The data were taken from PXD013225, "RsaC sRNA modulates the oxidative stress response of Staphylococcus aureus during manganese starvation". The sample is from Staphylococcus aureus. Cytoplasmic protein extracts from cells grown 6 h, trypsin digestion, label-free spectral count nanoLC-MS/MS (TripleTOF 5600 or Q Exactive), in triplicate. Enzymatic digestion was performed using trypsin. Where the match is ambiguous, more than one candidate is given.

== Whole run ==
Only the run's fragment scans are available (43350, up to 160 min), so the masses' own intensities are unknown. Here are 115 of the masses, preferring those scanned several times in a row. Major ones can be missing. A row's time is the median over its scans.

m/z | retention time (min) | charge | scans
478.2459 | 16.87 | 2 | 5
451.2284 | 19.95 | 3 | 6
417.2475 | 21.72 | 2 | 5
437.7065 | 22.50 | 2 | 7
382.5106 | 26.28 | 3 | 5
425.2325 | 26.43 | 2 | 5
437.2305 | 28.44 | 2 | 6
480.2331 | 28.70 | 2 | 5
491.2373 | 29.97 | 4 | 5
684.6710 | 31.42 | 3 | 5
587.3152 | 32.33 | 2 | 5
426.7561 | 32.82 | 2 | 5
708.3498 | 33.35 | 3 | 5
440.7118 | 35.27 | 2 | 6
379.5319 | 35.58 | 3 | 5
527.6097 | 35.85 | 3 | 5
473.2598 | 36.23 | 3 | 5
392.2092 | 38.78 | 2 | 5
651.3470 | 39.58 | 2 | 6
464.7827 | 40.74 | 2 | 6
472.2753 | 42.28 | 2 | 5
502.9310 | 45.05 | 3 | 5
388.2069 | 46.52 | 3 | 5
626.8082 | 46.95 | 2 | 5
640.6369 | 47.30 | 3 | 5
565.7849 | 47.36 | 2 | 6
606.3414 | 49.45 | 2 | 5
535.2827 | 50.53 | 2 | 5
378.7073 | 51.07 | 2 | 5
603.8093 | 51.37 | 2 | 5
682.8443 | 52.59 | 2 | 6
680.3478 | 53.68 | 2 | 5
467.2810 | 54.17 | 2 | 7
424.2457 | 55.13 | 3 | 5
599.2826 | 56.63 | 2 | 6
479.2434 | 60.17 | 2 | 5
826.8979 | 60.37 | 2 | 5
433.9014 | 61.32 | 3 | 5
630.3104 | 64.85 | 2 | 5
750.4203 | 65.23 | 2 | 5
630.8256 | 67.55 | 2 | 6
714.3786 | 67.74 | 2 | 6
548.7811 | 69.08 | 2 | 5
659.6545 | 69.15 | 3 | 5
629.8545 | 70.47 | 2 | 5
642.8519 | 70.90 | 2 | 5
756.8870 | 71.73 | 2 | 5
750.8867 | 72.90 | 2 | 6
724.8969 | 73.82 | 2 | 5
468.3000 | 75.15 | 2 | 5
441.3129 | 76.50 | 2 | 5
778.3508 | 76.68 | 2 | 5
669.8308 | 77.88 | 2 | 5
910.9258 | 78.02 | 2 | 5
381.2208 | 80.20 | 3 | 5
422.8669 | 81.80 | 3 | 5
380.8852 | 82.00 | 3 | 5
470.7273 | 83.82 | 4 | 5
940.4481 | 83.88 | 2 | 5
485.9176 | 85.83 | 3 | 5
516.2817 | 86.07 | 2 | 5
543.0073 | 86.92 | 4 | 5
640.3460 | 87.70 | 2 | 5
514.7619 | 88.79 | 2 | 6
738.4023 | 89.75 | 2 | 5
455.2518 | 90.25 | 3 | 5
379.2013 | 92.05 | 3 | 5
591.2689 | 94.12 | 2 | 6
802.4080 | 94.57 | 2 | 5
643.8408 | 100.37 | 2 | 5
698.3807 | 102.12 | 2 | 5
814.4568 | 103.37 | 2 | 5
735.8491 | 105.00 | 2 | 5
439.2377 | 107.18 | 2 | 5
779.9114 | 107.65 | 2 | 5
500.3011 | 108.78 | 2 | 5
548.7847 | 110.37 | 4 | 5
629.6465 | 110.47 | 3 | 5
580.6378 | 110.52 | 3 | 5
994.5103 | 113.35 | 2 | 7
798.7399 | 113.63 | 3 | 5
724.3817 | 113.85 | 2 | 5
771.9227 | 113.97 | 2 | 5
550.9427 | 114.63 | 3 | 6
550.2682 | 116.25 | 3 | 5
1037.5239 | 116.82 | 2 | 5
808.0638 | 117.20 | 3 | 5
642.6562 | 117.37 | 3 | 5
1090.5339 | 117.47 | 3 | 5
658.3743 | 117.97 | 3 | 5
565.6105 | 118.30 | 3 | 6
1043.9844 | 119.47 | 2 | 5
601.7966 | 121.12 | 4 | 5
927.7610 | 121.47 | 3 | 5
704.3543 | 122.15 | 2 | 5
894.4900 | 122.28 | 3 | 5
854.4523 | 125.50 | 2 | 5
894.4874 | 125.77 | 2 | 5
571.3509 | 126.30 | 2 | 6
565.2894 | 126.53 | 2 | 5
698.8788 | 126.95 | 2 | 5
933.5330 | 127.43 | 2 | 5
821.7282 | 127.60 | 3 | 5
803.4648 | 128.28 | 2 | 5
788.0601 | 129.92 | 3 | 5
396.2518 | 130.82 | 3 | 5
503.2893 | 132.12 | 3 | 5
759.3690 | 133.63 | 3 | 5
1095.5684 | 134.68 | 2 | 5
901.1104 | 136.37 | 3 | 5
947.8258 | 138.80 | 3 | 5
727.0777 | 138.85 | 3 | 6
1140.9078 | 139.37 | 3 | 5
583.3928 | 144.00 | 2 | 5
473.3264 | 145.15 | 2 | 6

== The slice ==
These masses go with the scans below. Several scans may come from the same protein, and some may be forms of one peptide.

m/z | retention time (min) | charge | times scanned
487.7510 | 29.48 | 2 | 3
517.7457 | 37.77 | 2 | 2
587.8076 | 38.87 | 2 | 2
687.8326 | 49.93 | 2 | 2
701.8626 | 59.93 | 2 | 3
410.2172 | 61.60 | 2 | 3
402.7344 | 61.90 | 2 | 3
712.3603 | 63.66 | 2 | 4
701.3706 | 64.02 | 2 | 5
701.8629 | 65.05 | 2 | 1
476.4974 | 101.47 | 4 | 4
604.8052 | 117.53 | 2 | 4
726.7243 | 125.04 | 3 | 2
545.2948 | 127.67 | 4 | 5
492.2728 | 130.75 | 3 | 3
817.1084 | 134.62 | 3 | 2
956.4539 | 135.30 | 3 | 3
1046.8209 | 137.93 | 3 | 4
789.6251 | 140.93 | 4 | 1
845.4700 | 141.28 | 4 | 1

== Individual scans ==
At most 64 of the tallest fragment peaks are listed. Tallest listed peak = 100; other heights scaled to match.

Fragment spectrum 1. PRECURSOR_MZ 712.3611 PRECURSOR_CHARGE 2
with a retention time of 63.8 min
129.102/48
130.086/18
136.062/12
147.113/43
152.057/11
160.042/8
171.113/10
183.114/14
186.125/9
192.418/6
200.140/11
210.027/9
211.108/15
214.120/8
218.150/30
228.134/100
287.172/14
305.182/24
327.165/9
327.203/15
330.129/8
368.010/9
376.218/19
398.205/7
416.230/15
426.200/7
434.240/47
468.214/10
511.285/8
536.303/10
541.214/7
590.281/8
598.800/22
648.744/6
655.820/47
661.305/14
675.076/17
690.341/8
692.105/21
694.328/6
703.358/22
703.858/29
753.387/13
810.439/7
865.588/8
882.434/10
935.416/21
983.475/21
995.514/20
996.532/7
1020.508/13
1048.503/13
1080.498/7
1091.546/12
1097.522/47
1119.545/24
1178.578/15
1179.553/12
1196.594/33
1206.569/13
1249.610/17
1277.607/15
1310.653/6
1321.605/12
Fragment matches: 147.113 is y1+ +K; 218.150 is y2+ +A; 305.182 is y3+ +S; 376.218 is y4+ +A; 882.434 is y8+; 983.475 is y9+ +T; 1097.522 is y10+ +N; 1196.594 is y11+ +V; 598.800 is y11++; 655.820 is y12++ +N; 228.134 is b2+ +IN; 327.203 is b3+ +V; 935.416 is b8+; 1048.503 is b9+ +I; 1119.545 is b10+ +A; 1206.569 is b11+ +S; 1277.607 is b12+ +A; 129.102 is y1-H2O+; 130.086 is y1-NH3+; 287.172 is y3-H2O+; 1080.498 is y10-NH3+; 1178.578 is y11-H2O+; 1179.553 is y11-NH3+; 590.281 is y11-NH3++; 211.108 is b2-NH3+; 200.140 is a2+; 1020.508 is a9+; 1091.546 is a10+; 1249.610 is a12+; 703.358 is prec-H2O++; 703.858 is prec-NH3++; 186.125 is internal-NV-CO; 214.120 is internal-NV
Candidate: INVNTENQIASAK and a sodium ion in place of a proton (+21.982 Da), position not fixed by the fragments
Confidence: 90%
Alternative assignments: nothing close

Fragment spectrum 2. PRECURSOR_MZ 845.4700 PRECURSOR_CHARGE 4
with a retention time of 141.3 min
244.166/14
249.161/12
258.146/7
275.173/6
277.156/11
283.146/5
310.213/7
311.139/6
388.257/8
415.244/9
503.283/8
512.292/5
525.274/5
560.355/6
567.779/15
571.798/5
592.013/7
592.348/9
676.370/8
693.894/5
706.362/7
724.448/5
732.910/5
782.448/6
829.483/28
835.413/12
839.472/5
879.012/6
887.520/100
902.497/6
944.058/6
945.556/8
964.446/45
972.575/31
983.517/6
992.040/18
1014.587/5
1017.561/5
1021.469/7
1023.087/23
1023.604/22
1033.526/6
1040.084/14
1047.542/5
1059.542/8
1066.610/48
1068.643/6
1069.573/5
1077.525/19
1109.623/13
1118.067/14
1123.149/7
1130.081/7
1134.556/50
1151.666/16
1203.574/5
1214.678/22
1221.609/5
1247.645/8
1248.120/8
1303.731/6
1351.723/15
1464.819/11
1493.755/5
Fragment matches: 275.173 is y2+ +QK; 388.257 is y3+ +I; 503.283 is y4+ +D; 829.483 is y7+ +PTK; 415.244 is y7++; 1214.678 is y12+; 1351.723 is y13+ +H; 676.370 is y13++; 1464.819 is y14+ +L; 732.910 is y14++; 782.448 is y15++ +V; 887.520 is y17++ +PL; 592.013 is y17+++; 944.058 is y18++ +L; 972.575 is y19++ +G; 1023.087 is y20++ +T; 1066.610 is y21++ +S; 1123.149 is y22++ +L; 1151.666 is y23++ +G; 706.362 is b6+; 835.413 is b7+ +E; 964.446 is b8+ +E; 1077.525 is b9+ +I; 1134.556 is b10+ +G; 567.779 is b10++; 1247.645 is b11+ +L; 258.146 is y2-NH3+; 879.012 is y17-NH3++; 1014.587 is y20-NH3++; 310.213 is internal-PLV; 560.355 is internal-PLVLH; 592.348 is y17+++ isotope
Candidate: LGFKEMEEIGLSTGLPLVLHGGTGIPTKDIQK
Confidence: 90%
Alternative assignments: nothing close

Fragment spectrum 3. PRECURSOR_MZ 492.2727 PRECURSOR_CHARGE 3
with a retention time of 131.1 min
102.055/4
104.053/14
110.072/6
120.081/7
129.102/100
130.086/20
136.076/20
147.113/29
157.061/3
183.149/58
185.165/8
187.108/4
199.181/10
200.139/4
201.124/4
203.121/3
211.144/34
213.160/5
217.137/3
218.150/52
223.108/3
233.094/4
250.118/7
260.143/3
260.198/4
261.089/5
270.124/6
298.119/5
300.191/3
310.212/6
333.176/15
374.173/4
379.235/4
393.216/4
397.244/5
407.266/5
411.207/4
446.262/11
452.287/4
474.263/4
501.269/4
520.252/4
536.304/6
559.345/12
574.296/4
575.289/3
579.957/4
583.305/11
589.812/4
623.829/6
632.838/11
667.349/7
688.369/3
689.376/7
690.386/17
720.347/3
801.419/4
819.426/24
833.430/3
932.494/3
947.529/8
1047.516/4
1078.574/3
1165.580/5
Fragment matches: 147.113 is y1+ +K; 218.150 is y2+ +A; 333.176 is y3+ +D; 446.262 is y4+ +I; 559.345 is y5+ +L; 690.386 is y6+ +M; 819.426 is y7+ +E; 947.529 is y8+ +K; 474.263 is y8++; 1078.574 is y9+ +M; 1165.580 is y10+ +S; 583.305 is y10++; 632.838 is y11++ +V; 689.376 is y12++ +L; 211.144 is b2+ +PL; 310.212 is b3+ +V; 397.244 is b4+ +S; 393.216 is b7++ +MKE; 129.102 is y1-H2O+; 130.086 is y1-NH3+; 200.139 is y2-H2O+; 201.124 is y2-NH3+; 801.419 is y7-H2O+; 574.296 is y10-H2O++; 623.829 is y11-H2O++; 379.235 is b4-H2O+; 183.149 is a2+; 185.165 is internal-LV-CO; 187.108 is internal-VS; 213.160 is internal-LV; 233.094 is internal-EM-CO; 260.143 is internal-MK; 261.089 is internal-EM; 300.191 is internal-LVS; 374.173 is internal-EML; 102.055 is Imm-E; 104.053 is Imm-M
Candidate: PLVSMKEMLIDAK
Confidence: 99%
Alternative assignments: nothing close

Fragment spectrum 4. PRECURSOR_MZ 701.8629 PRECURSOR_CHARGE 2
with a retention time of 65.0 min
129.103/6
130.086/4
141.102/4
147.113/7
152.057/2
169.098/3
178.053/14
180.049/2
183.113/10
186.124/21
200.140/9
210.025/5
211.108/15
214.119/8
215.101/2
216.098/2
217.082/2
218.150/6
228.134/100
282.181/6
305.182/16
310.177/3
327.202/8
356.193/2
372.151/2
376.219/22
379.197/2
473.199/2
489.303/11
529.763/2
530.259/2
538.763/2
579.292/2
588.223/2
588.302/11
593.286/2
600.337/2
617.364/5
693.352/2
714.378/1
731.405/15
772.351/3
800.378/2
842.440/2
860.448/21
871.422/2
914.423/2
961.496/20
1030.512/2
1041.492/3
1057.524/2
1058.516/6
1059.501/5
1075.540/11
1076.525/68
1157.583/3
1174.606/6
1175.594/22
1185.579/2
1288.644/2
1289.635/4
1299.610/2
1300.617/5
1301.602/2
Relative to scan 1, this peptide measures about 21.00 Da lighter. Shared peaks include scan 1's b2+, b3+, y1+, y2+, y3+ and y4+. Moved by the same mass, divided by the ion's charge: that scan's b8+ to 914.423, b11+ to 1185.579, y10+ to 1076.525, y11+ to 1175.594, y11++ to 588.302.
Fragment matches: 147.113 is y1+ +K; 218.150 is y2+ +A; 305.182 is y3+ +S; 376.219 is y4+ +A; 489.303 is y5+ +I; 617.364 is y6+ +Q; 731.405 is y7+ +N; 860.448 is y8+ +E; 961.496 is y9+ +T; 1076.525 is y10+ +N(deam); 538.763 is y10++; 1175.594 is y11+ +V; 588.302 is y11++; 1289.635 is y12+ +N; 228.134 is b2+ +IN; 327.202 is b3+ +V; 914.423 is b8+; 1185.579 is b11+ +IAS; 129.103 is y1-H2O+; 130.086 is y1-NH3+; 600.337 is y6-NH3+; 714.378 is y7-NH3+; 842.440 is y8-H2O+; 1058.516 is y10-H2O+; 1059.501 is y10-NH3+; 529.763 is y10-H2O++; 1157.583 is y11-H2O+; 579.292 is y11-H2O++; 211.108 is b2-NH3+; 310.177 is b3-NH3+; 200.140 is a2+; 693.352 is prec-NH3++; 186.124 is internal-NV-CO; 214.119 is internal-NV; 215.101 is internal-VN(deam); 217.082 is internal-N(deam)T; 356.193 is internal-NQI; 372.151 is internal-ENQ; 473.199 is internal-TENQ
Candidate: INVN(deam)TENQIASAK
Confidence: 99%
Alternative assignments: nothing close

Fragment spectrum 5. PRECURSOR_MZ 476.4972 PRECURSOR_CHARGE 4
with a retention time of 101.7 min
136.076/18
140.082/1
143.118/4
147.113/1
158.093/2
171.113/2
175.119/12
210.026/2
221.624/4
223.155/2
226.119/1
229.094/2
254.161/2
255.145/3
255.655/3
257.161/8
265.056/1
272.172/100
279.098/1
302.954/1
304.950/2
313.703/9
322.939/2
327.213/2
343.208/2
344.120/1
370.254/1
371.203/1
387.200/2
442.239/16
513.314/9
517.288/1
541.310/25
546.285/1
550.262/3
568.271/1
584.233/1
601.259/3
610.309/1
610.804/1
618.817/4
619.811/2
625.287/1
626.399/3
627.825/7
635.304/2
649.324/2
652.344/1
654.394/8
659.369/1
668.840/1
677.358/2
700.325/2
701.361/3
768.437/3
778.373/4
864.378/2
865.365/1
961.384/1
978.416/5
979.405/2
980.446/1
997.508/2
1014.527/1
Fragment matches: 175.119 is y1+ +R; 272.172 is y2+ +P; 387.200 is y3+ +D; 550.262 is y4+ +Y; 649.324 is y5+ +V; 778.373 is y6+ +E; 568.271 is y9++ +NDK; 171.113 is b2+ +AV; 327.213 is b3+ +R; 442.239 is b4+ +D; 221.624 is b4++; 541.310 is b5+ +V; 654.394 is b6+ +L; 768.437 is b7+ +N; 997.508 is b9+ +ND; 627.825 is b11++ +KE; 677.358 is b12++ +V; 158.093 is y1-NH3+; 254.161 is y2-H2O+; 255.145 is y2-NH3+; 618.817 is b11-H2O++; 668.840 is b12-NH3++; 143.118 is a2+; 513.314 is a5+; 626.399 is a6+; 229.094 is internal-NN; 279.098 is internal-YD; 344.120 is internal-NND; 371.203 is internal-VRD; 136.076 is Imm-Y
Candidate: AVRDVLNNDKEVYDPR
Confidence: 99%
Alternative assignments: nothing close

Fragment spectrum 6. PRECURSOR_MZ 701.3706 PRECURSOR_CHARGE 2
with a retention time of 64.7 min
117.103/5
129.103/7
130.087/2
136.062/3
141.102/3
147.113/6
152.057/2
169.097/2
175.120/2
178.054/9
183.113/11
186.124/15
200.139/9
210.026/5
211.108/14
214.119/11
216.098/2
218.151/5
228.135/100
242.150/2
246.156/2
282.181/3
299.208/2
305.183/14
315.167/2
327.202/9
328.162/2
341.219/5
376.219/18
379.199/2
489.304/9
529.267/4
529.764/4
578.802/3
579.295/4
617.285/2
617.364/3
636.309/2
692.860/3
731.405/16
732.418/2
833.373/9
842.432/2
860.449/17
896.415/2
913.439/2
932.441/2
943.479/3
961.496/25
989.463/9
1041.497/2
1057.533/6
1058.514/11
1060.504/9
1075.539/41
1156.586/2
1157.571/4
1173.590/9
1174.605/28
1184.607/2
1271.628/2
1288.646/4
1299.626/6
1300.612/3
Against scan 4, the neutral mass is about 0.98 Da lighter. Shared peaks include scan 4's y2+, y3+, y4+, y5+, y6+, y7+, y8+ and y9+. Moved by the same mass: scan 4's b8+ to 913.439, y10+ to 1075.539, y11+ to 1174.605, y12+ to 1288.646.
Fragment matches: 147.113 is y1+ +K; 218.151 is y2+ +A; 305.183 is y3+ +S; 376.219 is y4+ +A; 489.304 is y5+ +I; 617.364 is y6+ +Q; 731.405 is y7+ +N; 860.449 is y8+ +E; 961.496 is y9+ +T; 1075.539 is y10+ +N; 1174.605 is y11+ +V; 1288.646 is y12+ +N; 228.135 is b2+ +IN; 327.202 is b3+ +V; 913.439 is b8+; 129.103 is y1-H2O+; 130.087 is y1-NH3+; 842.432 is y8-H2O+; 943.479 is y9-H2O+; 1057.533 is y10-H2O+; 1058.514 is y10-NH3+; 529.267 is y10-H2O++; 529.764 is y10-NH3++; 1157.571 is y11-NH3+; 578.802 is y11-H2O++; 579.295 is y11-NH3++; 1271.628 is y12-NH3+; 211.108 is b2-NH3+; 896.415 is b8-NH3+; 200.139 is a2+; 299.208 is a3+; 692.860 is prec-NH3++; 186.124 is internal-NV-CO; 214.119 is internal-NV; 216.098 is internal-NT; 242.150 is internal-QI; 315.167 is internal-VNT; 328.162 is internal-NVN
Candidate: INVNTENQIASAK
Confidence: 99%
Alternative assignments: nothing close

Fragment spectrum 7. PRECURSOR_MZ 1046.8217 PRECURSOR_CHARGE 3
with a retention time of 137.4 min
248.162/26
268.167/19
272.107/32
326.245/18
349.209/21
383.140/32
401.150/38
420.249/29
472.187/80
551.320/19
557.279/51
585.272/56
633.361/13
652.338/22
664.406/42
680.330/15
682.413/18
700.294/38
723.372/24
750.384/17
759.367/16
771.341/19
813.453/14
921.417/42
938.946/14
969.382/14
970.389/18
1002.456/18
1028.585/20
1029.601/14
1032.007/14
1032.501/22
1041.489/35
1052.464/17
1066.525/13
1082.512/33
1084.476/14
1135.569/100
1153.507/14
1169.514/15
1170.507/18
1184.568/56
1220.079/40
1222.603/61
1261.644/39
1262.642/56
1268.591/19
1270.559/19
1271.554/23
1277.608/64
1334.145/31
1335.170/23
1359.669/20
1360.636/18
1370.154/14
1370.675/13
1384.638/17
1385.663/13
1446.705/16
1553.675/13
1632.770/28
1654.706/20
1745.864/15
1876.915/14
Fragment matches: 248.162 is y2+ +TK; 349.209 is y3+ +T; 420.249 is y4+ +A; 633.361 is y6+ +NV; 1135.569 is y10+; 1222.603 is y11+ +S; 1359.669 is y12+ +H; 680.330 is y12++; 1446.705 is y13+ +S; 759.367 is y14++ +A; 1632.770 is y15+ +D; 1745.864 is y16+ +I; 1876.915 is y17+ +M; 938.946 is y17++; 1032.007 is y19++ +SV; 1082.512 is y20++ +T; 1184.568 is y22++ +GF; 1220.079 is y23++ +A; 1277.608 is y24++ +D; 1334.145 is y25++ +I; 272.107 is b2+ +C(pyrocam)K; 401.150 is b3+ +E; 472.187 is b4+ +A; 585.272 is b5+ +I; 700.294 is b6+ +D; 771.341 is b7+ +A; 1002.456 is b19++; 1268.591 is y24-H2O++; 1360.636 is y26-H2O++; 383.140 is b3-H2O+; 557.279 is a5+; 1032.501 is y19++ isotope
Candidate: C(pyrocam)KEAIDAGFTSVMIDASHSPFEENVATTK
Confidence: 75%
Alternative assignments: nothing close

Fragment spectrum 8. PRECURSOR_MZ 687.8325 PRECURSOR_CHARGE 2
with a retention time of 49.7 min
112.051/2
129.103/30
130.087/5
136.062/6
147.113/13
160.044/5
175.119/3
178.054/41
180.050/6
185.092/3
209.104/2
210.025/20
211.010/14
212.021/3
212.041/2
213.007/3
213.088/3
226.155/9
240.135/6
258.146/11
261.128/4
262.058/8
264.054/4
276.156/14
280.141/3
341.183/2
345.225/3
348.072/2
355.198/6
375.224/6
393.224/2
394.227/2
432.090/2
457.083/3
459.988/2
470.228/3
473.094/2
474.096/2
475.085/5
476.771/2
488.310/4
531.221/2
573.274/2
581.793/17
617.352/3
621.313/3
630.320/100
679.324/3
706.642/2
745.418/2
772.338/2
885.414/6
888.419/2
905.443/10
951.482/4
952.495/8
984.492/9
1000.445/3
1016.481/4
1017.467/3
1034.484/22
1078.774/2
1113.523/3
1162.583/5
Fragment matches: 147.113 is y1+ +K; 276.156 is y2+ +E; 375.224 is y3+ +V; 488.310 is y4+ +L; 617.352 is y5+ +E; 745.418 is y6+ +Q; 905.443 is y7+ +C(cam); 1034.484 is y8+ +E; 1162.583 is y9+ +K; 581.793 is y9++; 630.320 is y10++ +P; 213.088 is b2+ +DP; 341.183 is b3+ +K; 470.228 is b4+ +E; 1000.445 is b8+; 129.103 is y1-H2O+; 130.087 is y1-NH3+; 258.146 is y2-H2O+; 888.419 is y7-NH3+; 1016.481 is y8-H2O+; 1017.467 is y8-NH3+; 573.274 is y9-NH3++; 621.313 is y10-H2O++; 185.092 is a2+; 679.324 is prec-NH3++; 226.155 is internal-PK; 355.198 is internal-PKE; 531.221 is internal-C(cam)QEL
Candidate: DPKEC(cam)QELVEK
Confidence: 99%
Alternative assignments: nothing close

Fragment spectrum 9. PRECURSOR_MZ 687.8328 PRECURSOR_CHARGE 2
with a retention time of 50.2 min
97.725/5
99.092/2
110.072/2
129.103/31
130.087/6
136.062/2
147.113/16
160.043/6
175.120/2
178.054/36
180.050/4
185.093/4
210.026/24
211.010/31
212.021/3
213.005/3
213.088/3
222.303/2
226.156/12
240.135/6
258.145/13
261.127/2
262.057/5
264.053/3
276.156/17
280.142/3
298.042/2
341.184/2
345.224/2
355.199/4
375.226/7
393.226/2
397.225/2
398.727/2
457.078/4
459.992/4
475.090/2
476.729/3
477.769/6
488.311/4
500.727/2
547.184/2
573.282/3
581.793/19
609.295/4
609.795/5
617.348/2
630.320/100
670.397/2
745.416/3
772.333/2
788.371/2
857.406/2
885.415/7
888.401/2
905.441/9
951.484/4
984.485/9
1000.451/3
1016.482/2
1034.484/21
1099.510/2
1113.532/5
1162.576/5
The same precursor as scan 8. Shared peaks include that scan's y4+, y5+, y6+, y7+, y8+, y9+, y9++ and y10++.
Fragment matches: 147.113 is y1+ +K; 276.156 is y2+ +E; 375.226 is y3+ +V; 488.311 is y4+ +L; 617.348 is y5+ +E; 745.416 is y6+ +Q; 905.441 is y7+ +C(cam); 1034.484 is y8+ +E; 1162.576 is y9+ +K; 581.793 is y9++; 630.320 is y10++ +P; 213.088 is b2+ +DP; 341.184 is b3+ +K; 1000.451 is b8+; 500.727 is b8++; 1099.510 is b9+ +V; 129.103 is y1-H2O+; 130.087 is y1-NH3+; 258.145 is y2-H2O+; 1016.482 is y8-H2O+; 573.282 is y9-NH3++; 185.093 is a2+; 226.156 is internal-PK; 355.199 is internal-PKE; 547.184 is internal-EC(cam)QE; 772.333 is internal-PKEC(cam)QE
Candidate: DPKEC(cam)QELVEK
Confidence: 99%
Alternative assignments: nothing close

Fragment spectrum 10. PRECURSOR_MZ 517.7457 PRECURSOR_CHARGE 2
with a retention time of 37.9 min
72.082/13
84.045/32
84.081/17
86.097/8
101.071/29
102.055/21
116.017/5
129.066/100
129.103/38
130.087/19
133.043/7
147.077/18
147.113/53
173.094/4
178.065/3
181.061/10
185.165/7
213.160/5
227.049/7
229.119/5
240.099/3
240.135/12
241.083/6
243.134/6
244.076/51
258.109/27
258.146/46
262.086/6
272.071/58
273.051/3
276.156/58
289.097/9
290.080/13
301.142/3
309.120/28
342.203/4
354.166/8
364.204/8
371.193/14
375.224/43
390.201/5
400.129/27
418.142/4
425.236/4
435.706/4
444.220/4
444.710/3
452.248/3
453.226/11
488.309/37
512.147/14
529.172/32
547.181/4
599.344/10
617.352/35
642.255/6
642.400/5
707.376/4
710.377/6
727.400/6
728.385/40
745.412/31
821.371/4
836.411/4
Relative to scan 8, this peptide measures about 340.17 Da lighter. Shared peaks include scan 8's y1+, y2+, y3+, y4+, y5+ and y6+.
Fragment matches: 147.113 is y1+ +K; 276.156 is y2+ +E; 375.224 is y3+ +V; 488.309 is y4+ +L; 617.352 is y5+ +E; 745.412 is y6+ +Q; 453.226 is y7++ +C(cam); 290.080 is b2+ +EC(cam); 418.142 is b3+ +Q; 547.181 is b4+ +E; 129.103 is y1-H2O+; 130.087 is y1-NH3+; 258.146 is y2-H2O+; 599.344 is y5-H2O+; 727.400 is y6-H2O+; 728.385 is y6-NH3+; 364.204 is y6-H2O++; 444.220 is y7-H2O++; 444.710 is y7-NH3++; 272.071 is b2-H2O+; 400.129 is b3-H2O+; 529.172 is b4-H2O+; 642.255 is b5-H2O+; 102.055 is a1+; 262.086 is a2+; 185.165 is internal-LV-CO; 213.160 is internal-LV; 229.119 is internal-VE; 240.099 is internal-QE-H2O; 243.134 is internal-EL; 258.109 is internal-QE; 289.097 is internal-C(cam)Q; 342.203 is internal-ELV; 371.193 is internal-QEL; 72.082 is Imm-V; 84.045 is Imm-E-H2O; 84.081 is Imm-K-NH3; 86.097 is Imm-L/I; 101.071 is Imm-Q; 133.043 is Imm-C(cam)
Candidate: EC(cam)QELVEK
Confidence: 99%
Alternative assignments: nothing close

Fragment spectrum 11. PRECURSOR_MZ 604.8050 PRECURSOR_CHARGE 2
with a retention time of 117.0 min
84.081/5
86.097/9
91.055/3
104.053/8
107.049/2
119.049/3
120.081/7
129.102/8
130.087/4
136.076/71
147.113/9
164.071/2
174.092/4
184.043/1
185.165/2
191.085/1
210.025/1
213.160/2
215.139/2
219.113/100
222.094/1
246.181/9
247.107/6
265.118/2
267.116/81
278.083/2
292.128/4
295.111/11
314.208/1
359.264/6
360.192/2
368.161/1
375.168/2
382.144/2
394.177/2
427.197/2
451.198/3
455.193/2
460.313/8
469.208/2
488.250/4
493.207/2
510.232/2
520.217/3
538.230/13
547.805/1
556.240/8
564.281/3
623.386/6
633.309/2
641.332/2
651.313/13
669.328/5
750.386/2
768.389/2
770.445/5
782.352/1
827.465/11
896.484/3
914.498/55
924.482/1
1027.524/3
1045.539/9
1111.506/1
Fragment matches: 147.113 is y1+ +K; 246.181 is y2+ +V; 359.264 is y3+ +I; 460.313 is y4+ +T; 770.445 is y6+ +FY; 827.465 is y7+ +G; 914.498 is y8+ +S; 1045.539 is y9+ +M; 295.111 is b2+ +YM; 382.144 is b3+ +S; 129.102 is y1-H2O+; 130.087 is y1-NH3+; 896.484 is y8-H2O+; 1027.524 is y9-H2O+; 267.116 is a2+; 185.165 is internal-IV-CO; 213.160 is internal-IV; 215.139 is internal-TI; 247.107 is internal-YT-H2O; 265.118 is internal-YT; 292.128 is internal-SGF; 314.208 is internal-TIV; 368.161 is internal-GFY; 455.193 is internal-SGFY; 469.208 is internal-GFYT; 84.081 is Imm-K-NH3; 86.097 is Imm-L/I; 104.053 is Imm-M; 120.081 is Imm-F; 136.076 is Imm-Y
Candidate: YMSGFYTIVK
Confidence: 99%
Alternative assignments: nothing close

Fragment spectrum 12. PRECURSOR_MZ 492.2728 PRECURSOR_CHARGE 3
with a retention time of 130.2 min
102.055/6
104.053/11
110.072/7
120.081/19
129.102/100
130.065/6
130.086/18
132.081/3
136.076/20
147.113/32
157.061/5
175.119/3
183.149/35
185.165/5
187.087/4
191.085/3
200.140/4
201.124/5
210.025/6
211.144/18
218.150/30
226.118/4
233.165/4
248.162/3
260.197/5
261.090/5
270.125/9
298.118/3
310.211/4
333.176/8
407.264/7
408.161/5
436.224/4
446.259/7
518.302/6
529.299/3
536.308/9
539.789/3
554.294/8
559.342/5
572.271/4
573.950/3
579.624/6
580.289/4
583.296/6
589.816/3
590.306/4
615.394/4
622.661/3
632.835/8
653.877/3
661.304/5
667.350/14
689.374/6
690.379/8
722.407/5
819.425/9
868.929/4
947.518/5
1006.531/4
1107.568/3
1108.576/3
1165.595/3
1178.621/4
The same precursor as scan 3. The peaks in common include that scan's y5+, y6+, y7+, y8+, y10+, y10++, y11++ and y12++.
Fragment matches: 147.113 is y1+ +K; 218.150 is y2+ +A; 333.176 is y3+ +D; 446.259 is y4+ +I; 559.342 is y5+ +L; 690.379 is y6+ +M; 819.425 is y7+ +E; 947.518 is y8+ +K; 539.789 is y9++ +M; 1165.595 is y10+ +S; 583.296 is y10++; 632.835 is y11++ +V; 689.374 is y12++ +L; 211.144 is b2+ +PL; 310.211 is b3+ +V; 129.102 is y1-H2O+; 130.086 is y1-NH3+; 200.140 is y2-H2O+; 201.124 is y2-NH3+; 183.149 is a2+; 102.055 is Imm-E; 104.053 is Imm-M
Candidate: PLVSMKEMLIDAK
Confidence: 99%
Alternative assignments: nothing close

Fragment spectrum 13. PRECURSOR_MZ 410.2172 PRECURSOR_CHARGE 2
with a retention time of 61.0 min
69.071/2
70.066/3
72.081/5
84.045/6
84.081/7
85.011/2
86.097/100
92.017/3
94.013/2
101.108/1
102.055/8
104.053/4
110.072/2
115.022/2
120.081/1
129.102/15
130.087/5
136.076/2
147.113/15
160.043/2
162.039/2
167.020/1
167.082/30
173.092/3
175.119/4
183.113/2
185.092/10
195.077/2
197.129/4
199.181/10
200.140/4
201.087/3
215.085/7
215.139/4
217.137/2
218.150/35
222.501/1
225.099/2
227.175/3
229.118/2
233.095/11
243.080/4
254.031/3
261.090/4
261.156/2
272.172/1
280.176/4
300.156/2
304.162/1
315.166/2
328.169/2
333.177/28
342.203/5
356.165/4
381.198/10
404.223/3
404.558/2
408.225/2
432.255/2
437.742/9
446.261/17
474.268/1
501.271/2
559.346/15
Compared with scan 3, the neutral mass is about 655.38 Da lighter. Recurring here: scan 3's y1+, y2+, y3+, y4+ and y5+.
Fragment matches: 147.113 is y1+ +K; 218.150 is y2+ +A; 333.177 is y3+ +D; 446.261 is y4+ +I; 559.346 is y5+ +L; 280.176 is y5++; 261.090 is b2+ +EM; 129.102 is y1-H2O+; 130.087 is y1-NH3+; 200.140 is y2-H2O+; 315.166 is y3-H2O+; 243.080 is b2-H2O+; 356.165 is b3-H2O+; 102.055 is a1+; 233.095 is a2+; 199.181 is internal-LI-CO; 227.175 is internal-LI; 229.118 is internal-ID; 300.156 is internal-IDA; 342.203 is internal-LID; 84.045 is Imm-E-H2O; 84.081 is Imm-K-NH3; 86.097 is Imm-L/I; 101.108 is Imm-K; 104.053 is Imm-M
Candidate: EMLIDAK
Confidence: 99%
Alternative assignments: nothing close

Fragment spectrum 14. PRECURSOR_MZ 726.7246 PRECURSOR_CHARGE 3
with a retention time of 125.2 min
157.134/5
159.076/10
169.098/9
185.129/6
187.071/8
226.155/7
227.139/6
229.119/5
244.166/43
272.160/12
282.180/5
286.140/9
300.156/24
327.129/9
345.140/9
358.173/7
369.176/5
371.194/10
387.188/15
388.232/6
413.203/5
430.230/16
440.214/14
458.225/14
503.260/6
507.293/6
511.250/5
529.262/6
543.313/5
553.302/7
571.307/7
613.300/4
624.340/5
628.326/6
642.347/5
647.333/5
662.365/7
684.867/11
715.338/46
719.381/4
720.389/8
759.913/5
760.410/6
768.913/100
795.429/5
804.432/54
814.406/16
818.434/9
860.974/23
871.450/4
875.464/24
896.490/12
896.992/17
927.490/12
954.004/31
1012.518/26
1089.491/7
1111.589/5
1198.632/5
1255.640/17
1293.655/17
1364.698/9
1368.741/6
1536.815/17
Fragment matches: 244.166 is y2+ +PK; 430.230 is y4+ +GE; 818.434 is y7+ +PYK; 875.464 is y8+ +G; 1012.518 is y9+ +H; 1111.589 is y10+ +V; 1198.632 is y11+ +S; 1255.640 is y12+ +G; 628.326 is y12++; 1368.741 is y13+ +L; 684.867 is y13++; 720.389 is y14++ +A; 1536.815 is y15+ +P; 768.913 is y15++; 804.432 is y16++ +A; 860.974 is y17++ +L; 896.490 is y18++ +A; 954.004 is y19++ +D; 159.076 is b2+ +TG; 272.160 is b3+ +I; 387.188 is b4+ +D; 458.225 is b5+ +A; 571.307 is b6+ +L; 642.347 is b7+ +A; 226.155 is y2-H2O+; 227.139 is y2-NH3+; 413.203 is y4-NH3+; 759.913 is y15-H2O++; 795.429 is y16-H2O++; 369.176 is b4-H2O+; 440.214 is b5-H2O+; 553.302 is b6-H2O+; 624.340 is b7-H2O+; 543.313 is a6+; 157.134 is internal-AL-CO; 169.098 is internal-AP; 185.129 is internal-AL; 187.071 is internal-DA; 229.119 is internal-ID; 282.180 is internal-LAP; 286.140 is internal-GID; 300.156 is internal-IDA; 371.194 is internal-DALA; 760.410 is y15-H2O++ isotope; 896.992 is y18++ isotope
Candidate: TGIDALAPALGSVHGPYKGEPK
Confidence: 99%
Alternative assignments: nothing close
Probably mixed in: QLATNEGYETFIVPDDVGGR, charge 3, m/z 727.69; its peaks: 388.232 is y4+; 503.260 is y5+; 715.338 is y7+; 814.406 is y8+; 927.490 is y9+

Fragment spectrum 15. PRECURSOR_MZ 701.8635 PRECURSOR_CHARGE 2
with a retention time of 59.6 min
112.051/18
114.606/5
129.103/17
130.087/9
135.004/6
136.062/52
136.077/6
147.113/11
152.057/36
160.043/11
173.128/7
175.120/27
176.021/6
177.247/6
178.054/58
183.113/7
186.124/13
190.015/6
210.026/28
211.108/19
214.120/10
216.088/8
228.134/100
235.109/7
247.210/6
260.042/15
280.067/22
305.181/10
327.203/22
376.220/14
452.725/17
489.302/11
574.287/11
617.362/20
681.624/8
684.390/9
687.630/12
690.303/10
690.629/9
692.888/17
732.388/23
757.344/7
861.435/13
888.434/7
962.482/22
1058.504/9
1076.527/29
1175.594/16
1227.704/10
Same precursor as scan 4, but 5 min earlier. A modification may sit on another residue here, which would move the fragments between the two sites. Shared peaks include scan 4's b3+, y1+, y3+, y4+, y5+, y6+, y10+ and y11+.
Fragment matches: 147.113 is y1+ +K; 305.181 is y3+ +SA; 376.220 is y4+ +A; 489.302 is y5+ +I; 617.362 is y6+ +Q; 732.388 is y7+ +N(deam); 861.435 is y8+ +E; 962.482 is y9+ +T; 1076.527 is y10+ +N; 1175.594 is y11+ +V; 228.134 is b2+ +IN; 327.203 is b3+ +V; 129.103 is y1-H2O+; 130.087 is y1-NH3+; 1058.504 is y10-H2O+; 211.108 is b2-NH3+
Candidate: INVNTEN(deam)QIASAK
Confidence: 98%
Alternative assignments: nothing close

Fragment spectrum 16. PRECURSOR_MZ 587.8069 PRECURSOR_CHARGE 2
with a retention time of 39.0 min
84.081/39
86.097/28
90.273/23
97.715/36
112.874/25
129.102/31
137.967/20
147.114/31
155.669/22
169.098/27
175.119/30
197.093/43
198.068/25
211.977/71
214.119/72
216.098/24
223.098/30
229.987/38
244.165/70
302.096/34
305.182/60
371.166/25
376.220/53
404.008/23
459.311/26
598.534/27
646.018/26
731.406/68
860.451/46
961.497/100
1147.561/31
Compared with scan 6, the neutral mass is about 227.13 Da lighter. Shared peaks include scan 6's y1+, y3+, y4+, y7+, y8+ and y9+.
Fragment matches: 147.114 is y1+ +K; 305.182 is y3+ +SA; 376.220 is y4+ +A; 731.406 is y7+ +NQI; 860.451 is y8+ +E; 961.497 is y9+ +T; 214.119 is b2+ +VN; 129.102 is y1-H2O+; 197.093 is b2-NH3+; 216.098 is internal-NT; 84.081 is Imm-K-NH3; 86.097 is Imm-L/I
Candidate: VNTENQIASAK
Confidence: 99%
Alternative assignments: nothing close

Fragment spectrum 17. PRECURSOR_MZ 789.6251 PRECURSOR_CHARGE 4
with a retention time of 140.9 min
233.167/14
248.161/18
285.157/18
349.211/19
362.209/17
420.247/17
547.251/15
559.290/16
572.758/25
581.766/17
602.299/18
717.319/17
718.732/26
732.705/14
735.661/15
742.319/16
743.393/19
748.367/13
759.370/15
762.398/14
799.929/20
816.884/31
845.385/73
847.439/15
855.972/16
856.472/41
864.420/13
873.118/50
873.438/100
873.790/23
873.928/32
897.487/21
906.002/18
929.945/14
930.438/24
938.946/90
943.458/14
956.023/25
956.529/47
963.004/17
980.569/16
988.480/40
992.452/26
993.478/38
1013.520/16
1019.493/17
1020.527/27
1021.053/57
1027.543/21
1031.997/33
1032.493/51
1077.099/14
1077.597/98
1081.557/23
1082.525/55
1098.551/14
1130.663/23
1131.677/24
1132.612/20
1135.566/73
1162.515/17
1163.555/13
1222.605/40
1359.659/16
Fragment matches: 248.161 is y2+ +TK; 349.211 is y3+ +T; 420.247 is y4+ +A; 762.398 is y7+ +ENV; 1135.566 is y10+ +PFE; 1222.605 is y11+ +S; 1359.659 is y12+ +H; 759.370 is y14++ +AS; 816.884 is y15++ +D; 873.438 is y16++ +I; 938.946 is y17++ +M; 988.480 is y18++ +V; 1031.997 is y19++ +S; 1082.525 is y20++ +T; 602.299 is b5+; 717.319 is b6+ +D; 845.385 is b8+ +AG; 992.452 is b9+ +F; 547.251 is b10++ +T; 559.290 is y10-H2O++; 864.420 is y16-H2O++; 929.945 is y17-H2O++; 930.438 is y17-NH3++; 1162.515 is b11-H2O+; 581.766 is b11-H2O++; 285.157 is internal-NVA; 1032.493 is y19++ isotope
Candidate: C(cam)KEAIDAGFTSVMIDASHSPFEENVATTK
Confidence: 99%
Alternative assignments: nothing close

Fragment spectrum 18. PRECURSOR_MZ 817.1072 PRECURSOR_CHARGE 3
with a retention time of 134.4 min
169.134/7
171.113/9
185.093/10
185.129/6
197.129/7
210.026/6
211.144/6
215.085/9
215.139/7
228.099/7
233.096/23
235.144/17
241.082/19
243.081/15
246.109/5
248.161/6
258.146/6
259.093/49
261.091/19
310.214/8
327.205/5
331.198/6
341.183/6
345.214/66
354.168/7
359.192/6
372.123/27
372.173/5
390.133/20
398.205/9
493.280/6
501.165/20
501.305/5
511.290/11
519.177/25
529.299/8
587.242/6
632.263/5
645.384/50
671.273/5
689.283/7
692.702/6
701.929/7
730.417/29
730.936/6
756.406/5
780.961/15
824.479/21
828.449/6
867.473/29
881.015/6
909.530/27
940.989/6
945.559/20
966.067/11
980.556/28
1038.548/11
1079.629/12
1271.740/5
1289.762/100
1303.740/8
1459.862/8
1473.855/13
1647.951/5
Fragment matches: 248.161 is y2+ +TK; 345.214 is y3+ +P; 730.417 is y8+; 867.473 is y9+ +H; 980.556 is y10+ +L; 1079.629 is y11+ +V; 1289.762 is y13+ +PL; 645.384 is y13++; 701.929 is y14++ +L; 1459.862 is y15+ +G; 780.961 is y16++ +T; 1647.951 is y17+ +S; 824.479 is y17++; 881.015 is y18++ +L; 909.530 is y19++ +G; 966.067 is y20++ +I; 261.091 is b2+ +EM; 390.133 is b3+ +E; 519.177 is b4+ +E; 632.263 is b5+ +I; 689.283 is b6+ +G; 327.205 is y3-H2O+; 1271.740 is y13-H2O+; 243.081 is b2-H2O+; 372.123 is b3-H2O+; 501.165 is b4-H2O+; 671.273 is b6-H2O+; 233.096 is a2+; 171.113 is internal-IG; 211.144 is internal-LP; 228.099 is internal-STG-H2O; 241.082 is internal-EE-H2O; 246.109 is internal-STG; 258.146 is internal-GLS; 259.093 is internal-EE; 310.214 is internal-PLV; 359.192 is internal-GLST
Candidate: EMEEIGLSTGLPLVLHGGTGIPTK
Confidence: 99%
Alternative assignments: nothing close

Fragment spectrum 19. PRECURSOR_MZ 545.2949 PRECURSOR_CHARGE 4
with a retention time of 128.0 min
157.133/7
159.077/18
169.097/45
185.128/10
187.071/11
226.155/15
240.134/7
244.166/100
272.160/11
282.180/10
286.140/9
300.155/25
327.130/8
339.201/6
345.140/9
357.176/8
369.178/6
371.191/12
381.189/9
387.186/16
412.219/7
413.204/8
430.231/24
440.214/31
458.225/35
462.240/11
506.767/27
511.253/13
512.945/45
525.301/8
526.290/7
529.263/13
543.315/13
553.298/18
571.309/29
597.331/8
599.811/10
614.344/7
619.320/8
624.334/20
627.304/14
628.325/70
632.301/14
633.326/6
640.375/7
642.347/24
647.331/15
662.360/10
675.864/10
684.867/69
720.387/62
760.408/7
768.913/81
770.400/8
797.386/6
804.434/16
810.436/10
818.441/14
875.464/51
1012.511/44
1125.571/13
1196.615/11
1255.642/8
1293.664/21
Same neutral mass as scan 14, at another charge, but 3 min later. The peaks in common include scan 14's y7+, y8+, y12+, y12++, y13++, y14++, y15++ and y16++.
Fragment matches: 244.166 is y2+ +PK; 430.231 is y4+ +GE; 818.441 is y7+ +PYK; 875.464 is y8+ +G; 506.767 is y9++ +H; 599.811 is y11++ +SV; 1255.642 is y12+ +G; 628.325 is y12++; 684.867 is y13++ +L; 720.387 is y14++ +A; 768.913 is y15++ +P; 512.945 is y15+++; 804.434 is y16++ +A; 159.077 is b2+ +TG; 272.160 is b3+ +I; 387.186 is b4+ +D; 458.225 is b5+ +A; 571.309 is b6+ +L; 642.347 is b7+ +A; 810.436 is b9+ +PA; 226.155 is y2-H2O+; 412.219 is y4-H2O+; 413.204 is y4-NH3+; 619.320 is y12-H2O++; 675.864 is y13-H2O++; 369.178 is b4-H2O+; 440.214 is b5-H2O+; 553.298 is b6-H2O+; 624.334 is b7-H2O+; 543.315 is a6+; 157.133 is internal-AL-CO; 169.097 is internal-AP; 185.128 is internal-AL; 187.071 is internal-DA; 240.134 is internal-APA; 282.180 is internal-LAP; 286.140 is internal-GID; 300.155 is internal-IDA; 339.201 is internal-PALG; 357.176 is internal-GIDA; 371.191 is internal-DALA; 381.189 is internal-GSVH; 525.301 is internal-PALGSV
Candidate: TGIDALAPALGSVHGPYKGEPK
Confidence: 99%
Alternative assignments: nothing close

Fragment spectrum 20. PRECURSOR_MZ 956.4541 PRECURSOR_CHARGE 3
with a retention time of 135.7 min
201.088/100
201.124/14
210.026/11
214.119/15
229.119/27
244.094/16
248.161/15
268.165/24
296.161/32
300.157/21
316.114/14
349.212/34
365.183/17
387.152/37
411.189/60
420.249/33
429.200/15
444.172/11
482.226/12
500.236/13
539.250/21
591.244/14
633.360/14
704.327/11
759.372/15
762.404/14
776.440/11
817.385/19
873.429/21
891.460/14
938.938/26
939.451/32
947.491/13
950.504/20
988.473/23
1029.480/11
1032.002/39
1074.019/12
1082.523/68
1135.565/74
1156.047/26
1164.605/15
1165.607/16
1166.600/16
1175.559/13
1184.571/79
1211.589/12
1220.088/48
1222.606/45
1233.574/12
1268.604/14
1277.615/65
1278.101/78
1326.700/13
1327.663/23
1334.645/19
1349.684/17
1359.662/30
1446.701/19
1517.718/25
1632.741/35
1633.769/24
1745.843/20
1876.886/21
Relative to scan 17, the neutral mass is about 288.13 Da lighter. The peaks in common include that scan's y11+, y12+, y14++, y16++, y17++, y18++, y19++ and y20++. Shifted by that mass: scan 17's b9+ to 704.327 (b7+ here).
Fragment matches: 248.161 is y2+ +TK; 349.212 is y3+ +T; 420.249 is y4+ +A; 633.360 is y6+ +NV; 762.404 is y7+ +E; 891.460 is y8+ +E; 1135.565 is y10+ +PF; 1222.606 is y11+ +S; 1359.662 is y12+ +H; 1446.701 is y13+ +S; 1517.718 is y14+ +A; 759.372 is y14++; 1632.741 is y15+ +D; 1745.843 is y16+ +I; 873.429 is y16++; 1876.886 is y17+ +M; 938.938 is y17++; 988.473 is y18++ +V; 1032.002 is y19++ +S; 1082.523 is y20++ +T; 1156.047 is y21++ +F; 1184.571 is y22++ +G; 1220.088 is y23++ +A; 1277.615 is y24++ +D; 201.088 is b2+ +EA; 429.200 is b4+ +ID; 500.236 is b5+ +A; 704.327 is b7+ +GF; 1074.019 is y20-NH3++; 1175.559 is y22-H2O++; 1211.589 is y23-NH3++; 1268.604 is y24-H2O++; 296.161 is b3-H2O+; 411.189 is b4-H2O+; 482.226 is b5-H2O+; 539.250 is b6-H2O+; 201.124 is internal-ID-CO; 214.119 is internal-NV; 229.119 is internal-ID; 244.094 is internal-EN; 300.157 is internal-AID
Candidate: EAIDAGFTSVMIDASHSPFEENVATTK
Confidence: 99%
Alternative assignments: nothing close

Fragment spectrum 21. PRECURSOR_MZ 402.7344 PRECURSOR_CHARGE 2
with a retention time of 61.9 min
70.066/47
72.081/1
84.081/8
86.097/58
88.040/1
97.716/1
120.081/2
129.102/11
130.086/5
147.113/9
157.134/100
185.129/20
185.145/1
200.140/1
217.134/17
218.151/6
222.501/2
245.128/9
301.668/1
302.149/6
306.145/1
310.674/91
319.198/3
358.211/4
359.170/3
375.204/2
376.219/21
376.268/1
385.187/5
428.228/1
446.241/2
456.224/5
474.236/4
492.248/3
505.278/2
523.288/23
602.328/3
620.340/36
Fragment matches: 147.113 is y1+ +K; 218.151 is y2+ +A; 319.198 is y3+ +T; 376.219 is y4+ +G; 523.288 is y5+ +F; 620.340 is y6+ +P; 310.674 is y6++; 185.129 is b2+ +AI; 129.102 is y1-H2O+; 130.086 is y1-NH3+; 200.140 is y2-H2O+; 358.211 is y4-H2O+; 505.278 is y5-H2O+; 602.328 is y6-H2O+; 301.668 is y6-H2O++; 157.134 is a2+; 217.134 is internal-PF-CO; 245.128 is internal-PF; 302.149 is internal-PFG; 306.145 is internal-FGT; 474.236 is internal-PFGTA; 70.066 is Imm-P; 84.081 is Imm-K-NH3; 86.097 is Imm-L/I; 120.081 is Imm-F
Candidate: AIPFGTAK
Confidence: 99%
Alternative assignments: nothing close

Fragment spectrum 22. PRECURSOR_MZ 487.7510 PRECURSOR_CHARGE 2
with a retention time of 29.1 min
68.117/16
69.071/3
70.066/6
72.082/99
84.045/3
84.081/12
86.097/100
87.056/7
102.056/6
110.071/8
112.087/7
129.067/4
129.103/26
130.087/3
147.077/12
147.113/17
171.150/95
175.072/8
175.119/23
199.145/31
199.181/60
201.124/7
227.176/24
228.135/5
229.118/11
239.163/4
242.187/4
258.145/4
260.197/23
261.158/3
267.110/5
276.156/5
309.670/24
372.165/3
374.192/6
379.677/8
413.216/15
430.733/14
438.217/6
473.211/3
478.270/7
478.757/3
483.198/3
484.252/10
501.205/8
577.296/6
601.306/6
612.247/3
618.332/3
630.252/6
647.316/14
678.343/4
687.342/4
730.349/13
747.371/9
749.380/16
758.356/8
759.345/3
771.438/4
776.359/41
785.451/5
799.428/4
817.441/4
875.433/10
Fragment matches: 147.113 is y1+ +K; 276.156 is y2+ +E; 413.216 is y3+ +H; 484.252 is y4+ +A; 647.316 is y5+ +Y; 776.359 is y6+ +E; 875.433 is y7+ +V; 438.217 is y7++; 199.145 is b2+ +VV; 129.103 is y1-H2O+; 130.087 is y1-NH3+; 258.145 is y2-H2O+; 758.356 is y6-H2O+; 379.677 is y6-H2O++; 171.150 is a2+; 201.124 is internal-VE-CO; 229.118 is internal-VE; 267.110 is internal-HE; 372.165 is internal-YAH; 72.082 is Imm-V; 84.045 is Imm-E-H2O; 84.081 is Imm-K-NH3; 102.056 is Imm-E; 110.071 is Imm-H
Candidate: VVEYAHEK
Confidence: 99%
Alternative assignments: nothing close

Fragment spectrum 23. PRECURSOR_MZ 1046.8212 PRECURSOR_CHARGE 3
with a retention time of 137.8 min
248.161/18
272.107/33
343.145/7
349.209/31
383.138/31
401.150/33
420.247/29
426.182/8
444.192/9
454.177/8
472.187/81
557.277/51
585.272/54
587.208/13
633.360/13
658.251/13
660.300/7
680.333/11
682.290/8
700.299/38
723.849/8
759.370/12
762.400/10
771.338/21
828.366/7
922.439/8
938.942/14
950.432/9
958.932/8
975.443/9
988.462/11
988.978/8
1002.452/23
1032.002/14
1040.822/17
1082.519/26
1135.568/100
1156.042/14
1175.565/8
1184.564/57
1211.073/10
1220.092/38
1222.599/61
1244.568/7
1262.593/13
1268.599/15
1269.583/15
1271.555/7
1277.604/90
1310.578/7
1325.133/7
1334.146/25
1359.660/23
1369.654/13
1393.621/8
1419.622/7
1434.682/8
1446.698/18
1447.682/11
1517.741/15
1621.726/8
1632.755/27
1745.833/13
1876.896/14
Compared with scan 17, the neutral mass is about 17.03 Da lighter. The peaks in common include that scan's y7+, y10+, y11+, y12+, y14++, y17++, y19++ and y20++. Shifted by that mass: scan 17's b5+ to 585.272, b6+ to 700.299, b8+ to 828.366.
Fragment matches: 248.161 is y2+ +TK; 349.209 is y3+ +T; 420.247 is y4+ +A; 633.360 is y6+ +NV; 762.400 is y7+ +E; 1135.568 is y10+ +PFE; 1222.599 is y11+ +S; 1359.660 is y12+ +H; 680.333 is y12++; 1446.698 is y13+ +S; 723.849 is y13++; 1517.741 is y14+ +A; 759.370 is y14++; 1632.755 is y15+ +D; 1745.833 is y16+ +I; 1876.896 is y17+ +M; 938.942 is y17++; 1032.002 is y19++ +SV; 1082.519 is y20++ +T; 1156.042 is y21++ +F; 1184.564 is y22++ +G; 1220.092 is y23++ +A; 1277.604 is y24++ +D; 1334.146 is y25++ +I; 1369.654 is y26++ +A; 272.107 is b2+ +C(pyrocam)K; 401.150 is b3+ +E; 472.187 is b4+ +A; 585.272 is b5+ +I; 700.299 is b6+ +D; 771.338 is b7+ +A; 828.366 is b8+ +G; 1262.593 is b12+; 1393.621 is b13+ +M; 1621.726 is b15+ +ID; 958.932 is b18++ +ASH; 1002.452 is b19++ +S; 1310.578 is b24++; 1175.565 is y22-H2O++; 1211.073 is y23-H2O++; 1268.599 is y24-H2O++; 1325.133 is y25-H2O++; 383.138 is b3-H2O+; 454.177 is b4-H2O+; 682.290 is b6-H2O+; 1244.568 is b12-H2O+; 950.432 is b18-NH3++; 444.192 is a4+; 557.277 is a5+; 1040.822 is prec-H2O+++
Candidate: C(pyrocam)KEAIDAGFTSVMIDASHSPFEENVATTK
Confidence: 75%
Alternative assignments: nothing close

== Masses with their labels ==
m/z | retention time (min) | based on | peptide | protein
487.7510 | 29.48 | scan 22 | VVEYAHEK | fba
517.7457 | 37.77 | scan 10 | EC(cam)QELVEK | fba
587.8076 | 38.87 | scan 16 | VNTENQIASAK | fba
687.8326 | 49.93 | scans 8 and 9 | DPKEC(cam)QELVEK | fba
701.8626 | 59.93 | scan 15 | INVNTEN(deam)QIASAK | fba
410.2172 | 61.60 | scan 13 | EMLIDAK | fba
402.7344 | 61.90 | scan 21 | AIPFGTAK | fba
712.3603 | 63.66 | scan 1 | INVNTENQIASAK, carrying a sodium ion in place of a proton (+21.982 Da) at an undetermined site | fba
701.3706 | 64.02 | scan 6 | INVNTENQIASAK | fba
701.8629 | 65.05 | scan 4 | INVN(deam)TENQIASAK | fba
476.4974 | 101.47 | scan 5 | AVRDVLNNDKEVYDPR | fba
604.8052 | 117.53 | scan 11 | YMSGFYTIVK | fba
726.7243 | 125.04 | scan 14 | TGIDALAPALGSVHGPYKGEPK | fba
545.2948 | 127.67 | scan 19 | TGIDALAPALGSVHGPYKGEPK | fba
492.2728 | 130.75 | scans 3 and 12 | PLVSMKEMLIDAK | fba
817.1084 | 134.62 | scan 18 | EMEEIGLSTGLPLVLHGGTGIPTK | fba
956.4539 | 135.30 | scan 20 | EAIDAGFTSVMIDASHSPFEENVATTK | fba
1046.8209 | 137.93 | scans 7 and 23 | C(pyrocam)KEAIDAGFTSVMIDASHSPFEENVATTK (uncertain) | fba, if the peptide is right
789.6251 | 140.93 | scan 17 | C(cam)KEAIDAGFTSVMIDASHSPFEENVATTK | fba
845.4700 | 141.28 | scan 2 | LGFKEMEEIGLSTGLPLVLHGGTGIPTKDIQK | fba

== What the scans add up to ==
- Scans 1, 2, 3, 4, 5, 6, 8, 9, 10, 11, 12, 13, 14, 15, 16, 17, 18, 19, 20, 21 and 22: 15 peptides of Fructose-bisphosphate aldolase (fba, P67477). These scans cover residues 2-14, 56-65, 93-121, 123-130 and 157-258 of its 286 residues. Scans 7 and 23 may belong here too.